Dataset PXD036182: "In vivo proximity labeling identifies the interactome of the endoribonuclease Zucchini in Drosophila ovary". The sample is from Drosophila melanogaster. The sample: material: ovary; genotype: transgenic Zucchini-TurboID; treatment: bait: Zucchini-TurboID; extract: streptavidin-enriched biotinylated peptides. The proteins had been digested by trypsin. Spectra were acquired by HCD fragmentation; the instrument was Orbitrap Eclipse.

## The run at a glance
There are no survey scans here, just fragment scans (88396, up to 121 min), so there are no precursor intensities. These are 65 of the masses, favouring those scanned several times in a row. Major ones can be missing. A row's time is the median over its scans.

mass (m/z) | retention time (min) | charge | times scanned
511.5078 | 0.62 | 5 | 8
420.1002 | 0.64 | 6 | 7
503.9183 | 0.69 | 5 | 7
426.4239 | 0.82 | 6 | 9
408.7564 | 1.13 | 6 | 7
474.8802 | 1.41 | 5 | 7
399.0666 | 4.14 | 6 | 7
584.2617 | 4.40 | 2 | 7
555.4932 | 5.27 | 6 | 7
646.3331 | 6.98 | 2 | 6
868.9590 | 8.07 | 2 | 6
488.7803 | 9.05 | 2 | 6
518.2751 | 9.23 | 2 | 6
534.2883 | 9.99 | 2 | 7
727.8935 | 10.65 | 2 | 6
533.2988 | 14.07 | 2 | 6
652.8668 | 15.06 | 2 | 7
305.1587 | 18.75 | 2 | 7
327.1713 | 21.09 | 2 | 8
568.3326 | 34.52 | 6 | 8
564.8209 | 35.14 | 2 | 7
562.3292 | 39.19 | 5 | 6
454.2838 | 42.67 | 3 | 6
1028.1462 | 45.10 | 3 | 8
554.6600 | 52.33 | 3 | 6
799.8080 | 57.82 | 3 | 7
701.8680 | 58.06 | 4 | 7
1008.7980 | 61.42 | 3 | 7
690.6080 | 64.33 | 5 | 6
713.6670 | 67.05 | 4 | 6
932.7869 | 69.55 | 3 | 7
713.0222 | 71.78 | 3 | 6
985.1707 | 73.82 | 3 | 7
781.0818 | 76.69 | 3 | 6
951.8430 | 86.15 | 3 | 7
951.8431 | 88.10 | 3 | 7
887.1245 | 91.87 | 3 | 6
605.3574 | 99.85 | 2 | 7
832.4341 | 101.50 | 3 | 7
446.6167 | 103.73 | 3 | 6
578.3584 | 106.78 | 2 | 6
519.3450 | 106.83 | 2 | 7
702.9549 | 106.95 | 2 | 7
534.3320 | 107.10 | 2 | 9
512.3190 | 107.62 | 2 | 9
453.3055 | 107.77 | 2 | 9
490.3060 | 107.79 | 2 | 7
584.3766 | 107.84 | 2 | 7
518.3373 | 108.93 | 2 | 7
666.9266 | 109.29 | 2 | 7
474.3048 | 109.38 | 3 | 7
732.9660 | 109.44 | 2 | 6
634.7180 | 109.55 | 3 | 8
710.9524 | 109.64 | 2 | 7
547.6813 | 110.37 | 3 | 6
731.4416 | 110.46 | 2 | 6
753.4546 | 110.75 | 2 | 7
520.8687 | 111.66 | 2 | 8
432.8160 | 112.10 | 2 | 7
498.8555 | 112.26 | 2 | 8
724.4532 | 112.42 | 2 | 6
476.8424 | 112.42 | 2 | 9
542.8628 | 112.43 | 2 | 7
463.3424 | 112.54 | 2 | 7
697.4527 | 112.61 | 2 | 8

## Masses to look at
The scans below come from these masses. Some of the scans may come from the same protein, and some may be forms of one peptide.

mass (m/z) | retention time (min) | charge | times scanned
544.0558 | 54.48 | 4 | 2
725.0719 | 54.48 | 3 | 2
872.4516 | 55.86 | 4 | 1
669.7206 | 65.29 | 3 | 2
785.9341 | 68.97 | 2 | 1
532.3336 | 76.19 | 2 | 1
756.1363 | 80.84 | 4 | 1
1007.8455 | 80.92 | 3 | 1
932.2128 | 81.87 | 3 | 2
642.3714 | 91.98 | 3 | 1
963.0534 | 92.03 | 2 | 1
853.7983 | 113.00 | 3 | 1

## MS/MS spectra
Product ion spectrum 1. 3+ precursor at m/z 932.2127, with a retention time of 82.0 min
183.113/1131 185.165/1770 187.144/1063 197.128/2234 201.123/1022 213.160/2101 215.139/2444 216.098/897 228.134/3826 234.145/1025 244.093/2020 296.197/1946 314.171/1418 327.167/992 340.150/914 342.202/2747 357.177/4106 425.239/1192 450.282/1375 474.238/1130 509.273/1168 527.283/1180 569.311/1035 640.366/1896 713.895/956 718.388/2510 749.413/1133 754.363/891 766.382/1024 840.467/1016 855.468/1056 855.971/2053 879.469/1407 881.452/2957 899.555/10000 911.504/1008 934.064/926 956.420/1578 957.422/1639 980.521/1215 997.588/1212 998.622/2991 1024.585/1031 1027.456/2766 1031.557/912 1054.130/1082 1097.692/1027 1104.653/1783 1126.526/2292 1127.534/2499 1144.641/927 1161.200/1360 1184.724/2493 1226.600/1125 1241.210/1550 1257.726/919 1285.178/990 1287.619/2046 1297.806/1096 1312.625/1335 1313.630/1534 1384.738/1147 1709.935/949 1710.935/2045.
Ions assigned: no assignments
Best candidate: unassigned
Some peaks fit a peptide that may have been co-isolated: INELTTANVSLVSIKSKLEQELSVVASDYEEVSK (4+, m/z 931.49): b2 228.134, y2 234.145, b3 357.177, y6 754.363, y8 956.420, y9 1027.456, y10 1126.526, y12 1312.625

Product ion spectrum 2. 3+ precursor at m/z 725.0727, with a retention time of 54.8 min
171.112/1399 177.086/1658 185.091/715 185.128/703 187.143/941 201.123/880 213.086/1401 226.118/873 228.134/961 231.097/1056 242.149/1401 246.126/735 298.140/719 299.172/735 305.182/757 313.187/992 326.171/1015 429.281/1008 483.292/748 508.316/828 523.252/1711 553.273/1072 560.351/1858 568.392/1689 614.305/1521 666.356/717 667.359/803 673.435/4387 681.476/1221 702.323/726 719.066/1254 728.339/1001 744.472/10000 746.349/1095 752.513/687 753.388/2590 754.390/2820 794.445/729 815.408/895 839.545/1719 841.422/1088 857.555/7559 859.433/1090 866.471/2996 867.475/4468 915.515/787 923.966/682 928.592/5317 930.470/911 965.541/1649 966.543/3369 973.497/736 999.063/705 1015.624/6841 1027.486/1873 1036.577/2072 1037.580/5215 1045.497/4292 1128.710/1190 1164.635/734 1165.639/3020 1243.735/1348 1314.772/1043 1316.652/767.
Ions assigned: {"177.086": "y2", "185.128": "internal IA", "201.123": "internal LS", "213.086": "b2-H2O", "228.134": "internal LN", "231.097": "b2", "305.182": "y3", "326.171": "b3-H2O", "429.281": "y8^2", "508.316": "y10^2", "523.252": "b9^2", "560.351": "y5", "614.305": "b11-H2O^2", "673.435": "y6", "719.066": "prec-H2O^3", "728.339": "b6-H2O", "744.472": "y7", "746.349": "b6", "794.445": "y15^2", "839.545": "y8-H2O", "841.422": "b7-H2O", "857.555": "y8", "859.433": "b7", "915.515": "y17^2", "928.592": "y9", "930.470": "b8", "999.063": "b18^2", "1015.624": "y10", "1027.486": "b9-H2O", "1045.497": "b9", "1128.710": "y11", "1243.735": "y12", "1314.772": "y13", "1316.652": "b12"}
Best candidate: ETLNKC(+57.02)IADLSALALRVKSA (99%)

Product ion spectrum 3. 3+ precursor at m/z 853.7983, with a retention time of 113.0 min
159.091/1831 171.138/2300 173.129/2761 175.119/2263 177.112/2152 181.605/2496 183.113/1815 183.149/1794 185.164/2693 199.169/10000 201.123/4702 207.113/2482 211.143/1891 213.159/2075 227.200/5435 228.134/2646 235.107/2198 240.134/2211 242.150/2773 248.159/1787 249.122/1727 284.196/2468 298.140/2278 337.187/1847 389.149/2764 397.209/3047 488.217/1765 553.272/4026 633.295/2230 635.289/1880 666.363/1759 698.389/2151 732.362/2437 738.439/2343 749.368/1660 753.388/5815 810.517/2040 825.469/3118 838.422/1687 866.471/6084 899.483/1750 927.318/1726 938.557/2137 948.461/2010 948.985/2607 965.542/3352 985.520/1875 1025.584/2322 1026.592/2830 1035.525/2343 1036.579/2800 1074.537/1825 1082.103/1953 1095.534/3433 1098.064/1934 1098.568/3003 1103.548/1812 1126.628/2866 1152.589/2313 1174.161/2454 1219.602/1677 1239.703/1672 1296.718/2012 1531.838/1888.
Ions assigned: {"201.123": "a2", "248.159": "y2", "389.149": "b3", "488.217": "b4", "635.289": "b5", "738.439": "y6", "825.469": "y7", "938.557": "y8", "1025.584": "y9", "1026.592": "y9 iso1", "1036.579": "y19^2", "1126.628": "y10", "1239.703": "y11", "1296.718": "y12"}
Best candidate: DIC(+57.02)VFLAPIFSGLTSISTYLLTK (99%)

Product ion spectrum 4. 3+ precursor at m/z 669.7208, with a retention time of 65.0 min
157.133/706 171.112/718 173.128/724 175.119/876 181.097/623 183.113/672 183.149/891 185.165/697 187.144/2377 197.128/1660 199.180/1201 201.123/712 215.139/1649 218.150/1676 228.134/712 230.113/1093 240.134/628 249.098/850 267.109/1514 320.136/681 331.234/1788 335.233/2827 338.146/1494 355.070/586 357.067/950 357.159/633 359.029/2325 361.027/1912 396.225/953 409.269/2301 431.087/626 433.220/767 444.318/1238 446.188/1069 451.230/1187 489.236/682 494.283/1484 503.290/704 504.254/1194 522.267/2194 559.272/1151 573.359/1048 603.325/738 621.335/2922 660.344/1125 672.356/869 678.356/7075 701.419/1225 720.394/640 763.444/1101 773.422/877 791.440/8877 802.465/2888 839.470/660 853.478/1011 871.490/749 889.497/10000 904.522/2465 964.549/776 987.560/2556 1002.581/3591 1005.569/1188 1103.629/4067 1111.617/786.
Ions assigned: {"171.112": "internal AV", "187.144": "internal LT-CO", "197.128": "internal LT-H2O", "201.123": "y2-NH3", "215.139": "internal LT", "218.150": "y2", "228.134": "internal AVG", "230.113": "internal TQ", "249.098": "b2-H2O", "267.109": "b2", "320.136": "b3-H2O", "331.234": "y3", "338.146": "b3", "396.225": "b8^2", "433.220": "b4-H2O", "444.318": "y4", "446.188": "internal STQE", "451.230": "b4", "494.283": "b10-H2O^2", "503.290": "b10^2", "504.254": "b5-H2O", "522.267": "b5", "573.359": "y5", "603.325": "b6-H2O", "621.335": "b6", "660.344": "b7-H2O", "678.356": "b7", "701.419": "y6", "763.444": "a8", "773.422": "b8-H2O", "791.440": "b8", "802.465": "y7", "871.490": "y8-H2O", "889.497": "y8", "904.522": "b9", "987.560": "b10-H2O", "1002.581": "y9", "1005.569": "b10", "1103.629": "y10"}
Best candidate: EHALAVGLLTLSTQEILAK (99%)

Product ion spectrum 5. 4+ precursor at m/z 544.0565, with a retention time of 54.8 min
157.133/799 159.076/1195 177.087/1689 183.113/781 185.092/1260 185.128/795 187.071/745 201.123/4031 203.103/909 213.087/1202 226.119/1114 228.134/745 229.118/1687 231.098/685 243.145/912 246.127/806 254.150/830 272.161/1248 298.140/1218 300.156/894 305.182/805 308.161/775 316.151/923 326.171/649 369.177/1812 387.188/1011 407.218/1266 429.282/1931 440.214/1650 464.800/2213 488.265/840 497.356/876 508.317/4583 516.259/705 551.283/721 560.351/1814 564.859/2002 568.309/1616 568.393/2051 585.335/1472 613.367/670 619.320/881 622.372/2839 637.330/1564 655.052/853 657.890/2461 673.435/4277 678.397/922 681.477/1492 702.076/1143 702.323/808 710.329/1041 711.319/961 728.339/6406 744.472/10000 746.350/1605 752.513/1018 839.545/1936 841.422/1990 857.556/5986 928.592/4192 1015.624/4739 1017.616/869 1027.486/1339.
The same neutral mass as scan 2, at another charge and at about the same time. Recurring here: scan 2's y5, y6, y7, y8, y8^2, y9, y10 and y10^2.
Ions assigned: {"157.133": "internal IA-CO", "159.076": "y2-H2O", "177.087": "y2", "183.113": "internal LS-H2O", "185.128": "internal IA", "187.071": "internal AD", "201.123": "internal LS", "203.103": "a2", "213.087": "b2-H2O", "228.134": "internal LN", "229.118": "internal DL", "231.098": "b2", "243.145": "internal NK", "254.150": "internal LSA-H2O", "272.161": "internal LSA", "298.140": "internal DLS-H2O", "300.156": "internal IAD", "305.182": "y3", "316.151": "internal DLS", "326.171": "b3-H2O", "387.188": "internal ADLS", "429.282": "y8^2", "440.214": "b4-H2O", "464.800": "y9^2", "497.356": "internal LRVK", "508.317": "y10^2", "516.259": "internal LNKC(+57.02)", "560.351": "y5", "564.859": "y11^2", "568.309": "b5-H2O", "613.367": "y12-H2O^2", "622.372": "y12^2", "657.890": "y13^2", "673.435": "y6", "728.339": "b6-H2O", "744.472": "y7", "746.350": "b6", "839.545": "y8-H2O", "841.422": "b7-H2O", "857.556": "y8", "928.592": "y9", "1015.624": "y10", "1027.486": "b9-H2O"}
Best candidate: ETLNKC(+57.02)IADLSALALRVKSA (99%)

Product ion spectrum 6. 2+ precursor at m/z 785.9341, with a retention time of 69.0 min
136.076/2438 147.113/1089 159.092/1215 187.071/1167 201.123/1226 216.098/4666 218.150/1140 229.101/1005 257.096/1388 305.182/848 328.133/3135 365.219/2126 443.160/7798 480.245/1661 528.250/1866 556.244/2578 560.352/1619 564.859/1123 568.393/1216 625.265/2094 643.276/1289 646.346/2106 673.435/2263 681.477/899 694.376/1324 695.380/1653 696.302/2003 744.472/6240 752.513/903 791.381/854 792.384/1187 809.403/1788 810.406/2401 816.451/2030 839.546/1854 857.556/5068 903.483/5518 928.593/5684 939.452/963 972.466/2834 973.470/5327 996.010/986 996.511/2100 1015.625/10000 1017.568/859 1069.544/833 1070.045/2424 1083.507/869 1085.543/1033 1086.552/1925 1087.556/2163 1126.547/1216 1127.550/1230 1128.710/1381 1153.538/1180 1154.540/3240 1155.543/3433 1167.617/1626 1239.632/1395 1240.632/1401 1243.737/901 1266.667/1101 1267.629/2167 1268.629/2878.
Compared with scan 2, the neutral mass is about 602.34 Da lighter. Recurring here: scan 2's y5, y6, y7, y8, y9, y10, y11 and y12. Moved by the same mass: that scan's b7 to 257.096 (b2 here), b8 to 328.133 (b3 here), b9 to 443.160 (b4 here).
Ions assigned: {"187.071": "internal AD", "201.123": "internal LS", "229.101": "a2", "257.096": "b2", "305.182": "y3", "328.133": "b3", "443.160": "b4", "528.250": "a5", "556.244": "b5", "560.352": "y5", "564.859": "y11^2", "625.265": "b6-H2O", "643.276": "b6", "673.435": "y6", "696.302": "b7-H2O", "744.472": "y7", "839.546": "y8-H2O", "857.556": "y8", "928.593": "y9", "1015.625": "y10", "1128.710": "y11", "1167.617": "b11", "1243.737": "y12"}
Best candidate: C(+39.99)IADLSALALRVKSA (70%); anything else (30%)

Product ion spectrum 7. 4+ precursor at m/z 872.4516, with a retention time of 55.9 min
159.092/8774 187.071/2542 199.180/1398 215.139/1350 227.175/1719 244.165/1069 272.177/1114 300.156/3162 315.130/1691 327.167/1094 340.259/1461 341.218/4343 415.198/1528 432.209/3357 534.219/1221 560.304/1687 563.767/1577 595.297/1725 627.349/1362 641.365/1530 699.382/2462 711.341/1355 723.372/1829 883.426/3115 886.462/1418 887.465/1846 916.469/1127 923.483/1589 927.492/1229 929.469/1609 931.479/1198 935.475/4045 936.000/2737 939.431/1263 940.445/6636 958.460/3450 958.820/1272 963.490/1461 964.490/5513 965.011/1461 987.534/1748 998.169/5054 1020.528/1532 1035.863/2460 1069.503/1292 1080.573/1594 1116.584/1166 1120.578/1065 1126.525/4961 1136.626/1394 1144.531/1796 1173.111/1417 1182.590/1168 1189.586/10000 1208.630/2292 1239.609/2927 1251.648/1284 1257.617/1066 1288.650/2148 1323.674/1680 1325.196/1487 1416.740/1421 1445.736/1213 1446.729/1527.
Ions assigned: {"187.071": "b2", "244.165": "y2", "300.156": "b3", "341.218": "y3", "595.297": "y10^2", "699.382": "y6", "963.490": "y8", "1020.528": "y27^3", "1189.586": "y10", "1288.650": "y11", "1325.196": "y23^2", "1416.740": "y12"}
Best candidate: GEIAGPPDTPYEGGKFVLEIKVPETYPFNPPK (90%)

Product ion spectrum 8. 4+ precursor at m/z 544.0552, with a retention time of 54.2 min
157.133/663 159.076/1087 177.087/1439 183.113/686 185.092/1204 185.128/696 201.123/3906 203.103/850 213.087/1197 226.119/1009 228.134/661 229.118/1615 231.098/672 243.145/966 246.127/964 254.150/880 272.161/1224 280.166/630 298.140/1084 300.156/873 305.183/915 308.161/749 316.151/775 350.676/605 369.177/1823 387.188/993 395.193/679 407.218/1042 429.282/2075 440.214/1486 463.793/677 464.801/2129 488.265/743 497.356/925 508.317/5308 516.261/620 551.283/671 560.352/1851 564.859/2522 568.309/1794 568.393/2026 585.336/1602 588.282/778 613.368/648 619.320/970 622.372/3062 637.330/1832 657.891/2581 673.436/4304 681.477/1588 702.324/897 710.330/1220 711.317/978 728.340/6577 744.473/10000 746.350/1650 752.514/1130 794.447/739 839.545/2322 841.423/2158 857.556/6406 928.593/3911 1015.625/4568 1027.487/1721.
The same neutral mass as scan 2, at another charge. Recurring here: scan 2's y6, y7, y8, y8^2, y9, y10, y10^2 and y15^2.
Ions assigned: {"157.133": "internal IA-CO", "159.076": "y2-H2O", "177.087": "y2", "183.113": "internal LS-H2O", "185.128": "internal IA", "201.123": "internal LS", "203.103": "a2", "213.087": "b2-H2O", "228.134": "internal LN", "229.118": "internal DL", "231.098": "b2", "243.145": "internal NK", "254.150": "internal LSA-H2O", "272.161": "internal LSA", "298.140": "internal DLS-H2O", "300.156": "internal IAD", "305.183": "y3", "316.151": "internal DLS", "387.188": "internal ADLS", "429.282": "y8^2", "440.214": "b4-H2O", "464.801": "y9^2", "497.356": "internal LRVK", "508.317": "y10^2", "516.261": "internal LNKC(+57.02)", "560.352": "y5", "564.859": "y11^2", "568.309": "b5-H2O", "613.368": "y12-H2O^2", "622.372": "y12^2", "657.891": "y13^2", "673.436": "y6", "728.340": "b6-H2O", "744.473": "y7", "746.350": "b6", "794.447": "y15^2", "839.545": "y8-H2O", "841.423": "b7-H2O", "857.556": "y8", "928.593": "y9", "1015.625": "y10", "1027.487": "b9-H2O"}
Best candidate: ETLNKC(+57.02)IADLSALALRVKSA (99%)

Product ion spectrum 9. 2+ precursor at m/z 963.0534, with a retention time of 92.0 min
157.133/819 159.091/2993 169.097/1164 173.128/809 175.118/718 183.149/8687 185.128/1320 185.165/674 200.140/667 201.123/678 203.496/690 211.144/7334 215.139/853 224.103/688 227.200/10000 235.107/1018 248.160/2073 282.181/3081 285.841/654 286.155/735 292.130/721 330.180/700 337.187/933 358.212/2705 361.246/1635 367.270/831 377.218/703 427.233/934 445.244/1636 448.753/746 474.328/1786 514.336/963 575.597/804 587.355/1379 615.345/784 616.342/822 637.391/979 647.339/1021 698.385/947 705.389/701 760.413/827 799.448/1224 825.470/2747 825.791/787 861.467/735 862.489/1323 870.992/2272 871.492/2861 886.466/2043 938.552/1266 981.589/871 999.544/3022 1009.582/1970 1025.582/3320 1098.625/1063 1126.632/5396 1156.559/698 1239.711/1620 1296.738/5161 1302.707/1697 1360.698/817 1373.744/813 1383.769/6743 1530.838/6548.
Relative to scan 3, the neutral mass is about 634.28 Da lighter. Shared peaks include that scan's y2, y7, y8, y9, y10, y11 and y12.
Ions assigned: {"157.133": "a2", "185.128": "b2", "248.160": "y2", "282.181": "b3", "292.130": "internal FSG", "358.212": "internal PIF", "361.246": "y3", "445.244": "internal PIFS", "474.328": "y4", "615.345": "internal PIFSGL", "637.391": "y5", "825.470": "y7", "870.992": "y16^2", "871.492": "y16^2 iso1", "938.552": "y8", "1025.582": "y9", "1126.632": "y10", "1239.711": "y11", "1296.738": "y12", "1383.769": "y13", "1530.838": "y14"}
Best candidate: LAPIFSGLTSISTYLLTK (99%)

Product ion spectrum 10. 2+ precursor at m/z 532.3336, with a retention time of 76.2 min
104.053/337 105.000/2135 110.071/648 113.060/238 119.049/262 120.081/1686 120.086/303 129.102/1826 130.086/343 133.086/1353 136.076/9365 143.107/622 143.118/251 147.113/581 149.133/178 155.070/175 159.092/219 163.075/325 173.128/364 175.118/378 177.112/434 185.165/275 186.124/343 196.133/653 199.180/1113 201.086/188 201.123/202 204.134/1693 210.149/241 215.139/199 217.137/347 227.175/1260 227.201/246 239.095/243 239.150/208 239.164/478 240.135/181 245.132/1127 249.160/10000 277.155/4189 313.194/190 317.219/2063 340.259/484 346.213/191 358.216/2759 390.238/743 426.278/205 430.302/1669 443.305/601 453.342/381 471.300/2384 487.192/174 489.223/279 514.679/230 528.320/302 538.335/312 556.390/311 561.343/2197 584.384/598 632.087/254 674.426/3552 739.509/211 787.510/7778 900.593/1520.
Ions assigned: {"104.053": "immonium M", "129.102": "y1-H2O", "130.086": "y1-NH3", "136.076": "immonium Y", "147.113": "y1", "186.124": "y2-H2O", "199.180": "internal LL-CO", "204.134": "y2", "217.137": "internal LM-CO", "227.175": "internal LL", "245.132": "internal LM", "249.160": "a2", "277.155": "b2", "317.219": "y3", "340.259": "internal LLL", "358.216": "internal LLM", "390.238": "b3", "430.302": "y4", "471.300": "internal LLLM", "561.343": "y5", "674.426": "y6", "787.510": "y7", "900.593": "y8"}
Best candidate: YLLLMLLGK (99%)

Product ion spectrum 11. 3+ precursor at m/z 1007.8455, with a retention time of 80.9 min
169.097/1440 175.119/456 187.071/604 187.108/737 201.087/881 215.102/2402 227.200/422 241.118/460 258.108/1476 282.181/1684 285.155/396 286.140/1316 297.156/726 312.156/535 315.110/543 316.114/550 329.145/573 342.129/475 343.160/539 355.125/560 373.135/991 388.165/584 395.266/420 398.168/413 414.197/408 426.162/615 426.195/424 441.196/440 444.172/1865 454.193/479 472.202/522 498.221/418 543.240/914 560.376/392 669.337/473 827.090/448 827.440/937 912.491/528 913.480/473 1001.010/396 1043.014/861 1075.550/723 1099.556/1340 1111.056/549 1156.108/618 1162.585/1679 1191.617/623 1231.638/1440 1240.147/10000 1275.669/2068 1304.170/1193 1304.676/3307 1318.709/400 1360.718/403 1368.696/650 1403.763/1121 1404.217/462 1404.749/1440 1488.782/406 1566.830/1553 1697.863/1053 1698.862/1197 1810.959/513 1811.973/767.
Ions assigned: {"169.097": "internal AP", "187.071": "internal DA", "187.108": "a2", "201.087": "internal AE", "215.102": "b2", "258.108": "internal AEG", "282.181": "internal PAL", "286.140": "b3", "297.156": "internal GAPA", "316.114": "internal DAE", "329.145": "internal AEGA", "373.135": "internal DAEG", "388.165": "internal LNC(+57.02)", "395.266": "internal PALL", "454.193": "b5-H2O", "472.202": "b5", "543.240": "b6", "669.337": "internal PALLNC(+57.02)", "912.491": "y7", "1043.014": "y16^2", "1075.550": "y8", "1099.556": "y17^2", "1156.108": "y18^2", "1162.585": "y9", "1191.617": "y19^2", "1231.638": "y20-NH3^2", "1240.147": "y20^2", "1275.669": "y10", "1304.170": "y22^2", "1304.676": "y22^2 iso1", "1368.696": "y23^2", "1403.763": "y11", "1404.217": "y24^2", "1566.830": "y12", "1697.863": "y13", "1698.862": "y13 iso1", "1810.959": "y14", "1811.973": "y14 iso1"}
Best candidate: VDAEGAPALLNC(+57.02)LMYKLSYYRFGELK (99%)

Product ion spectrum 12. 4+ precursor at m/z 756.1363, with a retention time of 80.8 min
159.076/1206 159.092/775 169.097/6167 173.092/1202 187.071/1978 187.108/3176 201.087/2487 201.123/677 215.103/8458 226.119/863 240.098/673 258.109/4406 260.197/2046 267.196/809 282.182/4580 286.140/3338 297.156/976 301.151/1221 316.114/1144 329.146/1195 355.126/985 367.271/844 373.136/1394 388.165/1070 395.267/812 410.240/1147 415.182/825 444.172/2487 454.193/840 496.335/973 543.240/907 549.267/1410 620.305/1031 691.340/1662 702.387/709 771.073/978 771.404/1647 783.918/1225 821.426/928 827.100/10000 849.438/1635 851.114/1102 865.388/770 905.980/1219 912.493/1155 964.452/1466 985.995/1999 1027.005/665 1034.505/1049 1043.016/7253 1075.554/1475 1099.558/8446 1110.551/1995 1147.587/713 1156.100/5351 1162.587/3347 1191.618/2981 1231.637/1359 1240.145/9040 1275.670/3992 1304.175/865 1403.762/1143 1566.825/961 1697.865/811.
Same neutral mass as scan 11, in a different charge state and at about the same time. Shared peaks include scan 11's y12, y13, y16^2, y17^2, y18^2, y19^2, y20^2 and y22^2.
Ions assigned: {"159.076": "internal DA-CO", "169.097": "internal AP", "173.092": "internal AE-CO", "187.071": "internal DA", "187.108": "a2", "201.087": "internal AE", "201.123": "internal LS", "215.103": "b2", "226.119": "internal GAP", "240.098": "internal AEG-H2O", "258.109": "internal AEG", "260.197": "y2", "282.182": "internal PAL", "286.140": "b3", "297.156": "internal GAPA", "316.114": "internal DAE", "329.146": "internal AEGA", "373.136": "internal DAEG", "388.165": "internal LNC(+57.02)", "395.267": "internal PALL", "415.182": "b4", "454.193": "b5-H2O", "543.240": "b6", "702.387": "y11^2", "771.073": "y18^3", "771.404": "y18^3 iso1", "783.918": "y12^2", "827.100": "y20^3", "849.438": "y13^2", "905.980": "y14^2", "912.493": "y7", "985.995": "y15^2", "1034.505": "b11-NH3", "1043.016": "y16^2", "1075.554": "y8", "1099.558": "y17^2", "1147.587": "y18-NH3^2", "1156.100": "y18^2", "1162.587": "y9", "1191.618": "y19^2", "1231.637": "y20-NH3^2", "1240.145": "y20^2", "1275.670": "y10", "1304.175": "y22^2", "1403.762": "y11", "1566.825": "y12", "1697.865": "y13"}
Best candidate: VDAEGAPALLNC(+57.02)LMYKLSYYRFGELK (99%)

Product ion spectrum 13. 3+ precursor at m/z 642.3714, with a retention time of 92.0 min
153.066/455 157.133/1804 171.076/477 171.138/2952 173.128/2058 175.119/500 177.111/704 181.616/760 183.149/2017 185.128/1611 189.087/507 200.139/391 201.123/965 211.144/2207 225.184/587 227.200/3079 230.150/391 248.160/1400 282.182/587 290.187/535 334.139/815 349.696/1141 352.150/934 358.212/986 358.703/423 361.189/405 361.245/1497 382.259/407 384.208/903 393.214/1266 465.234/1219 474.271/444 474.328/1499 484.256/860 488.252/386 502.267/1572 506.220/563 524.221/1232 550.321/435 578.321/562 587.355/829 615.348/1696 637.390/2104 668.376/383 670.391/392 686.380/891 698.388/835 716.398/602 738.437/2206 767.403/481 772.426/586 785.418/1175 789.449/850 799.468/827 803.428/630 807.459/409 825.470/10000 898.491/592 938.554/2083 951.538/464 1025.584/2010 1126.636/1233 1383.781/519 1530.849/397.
The same neutral mass as scan 9, at another charge and at about the same time. The peaks in common include scan 9's y4, y5, y7, y8, y9, y10, y13 and y14.
Ions assigned: {"157.133": "a2", "171.076": "internal TS-H2O", "173.128": "internal SI-CO", "183.149": "internal PI-CO", "185.128": "b2", "189.087": "internal TS", "201.123": "internal SI", "211.144": "internal PI", "230.150": "y2-H2O", "248.160": "y2", "282.182": "b3", "334.139": "internal STY-H2O", "352.150": "internal STY", "358.212": "internal PIF", "361.245": "y3", "465.234": "internal ISTY", "474.328": "y4", "502.267": "internal PIFSG", "615.348": "internal PIFSGL", "637.390": "y5", "668.376": "b7-H2O", "686.380": "b7", "738.437": "y6", "799.468": "b8", "807.459": "y7-H2O", "825.470": "y7", "938.554": "y8", "1025.584": "y9", "1126.636": "y10", "1383.781": "y13", "1530.849": "y14"}
Best candidate: LAPIFSGLTSISTYLLTK (99%)

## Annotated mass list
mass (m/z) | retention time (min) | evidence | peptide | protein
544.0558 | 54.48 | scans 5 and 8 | ETLNKC(+57.02)IADLSALALRVKSA | ATPsynB
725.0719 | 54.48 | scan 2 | ETLNKC(+57.02)IADLSALALRVKSA | ATPsynB
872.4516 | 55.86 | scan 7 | GEIAGPPDTPYEGGKFVLEIKVPETYPFNPPK | Ubc4
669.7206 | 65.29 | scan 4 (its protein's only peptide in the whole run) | EHALAVGLLTLSTQEILAK | MCTS1 (rests on one peptide)
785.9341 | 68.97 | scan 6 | C(+39.99)IADLSALALRVKSA (uncertain) | ATPsynB, if the peptide is right
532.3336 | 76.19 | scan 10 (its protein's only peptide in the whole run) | YLLLMLLGK | Tlk (rests on one peptide)
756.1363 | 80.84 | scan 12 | VDAEGAPALLNC(+57.02)LMYKLSYYRFGELK | Stt3B
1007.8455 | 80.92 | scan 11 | VDAEGAPALLNC(+57.02)LMYKLSYYRFGELK | Stt3B
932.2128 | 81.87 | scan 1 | no label | -
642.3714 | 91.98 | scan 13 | LAPIFSGLTSISTYLLTK | Stt3B
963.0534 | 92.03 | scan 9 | LAPIFSGLTSISTYLLTK | Stt3B
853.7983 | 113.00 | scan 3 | DIC(+57.02)VFLAPIFSGLTSISTYLLTK | Stt3B

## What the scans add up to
- Scans 3, 9, 11, 12 and 13: 3 peptides of dolichyl-diphosphooligosaccharide--protein glycotransferase (Stt3B, Q7KN63). These scans cover residues 138-160 and 679-704 of its 797 residues.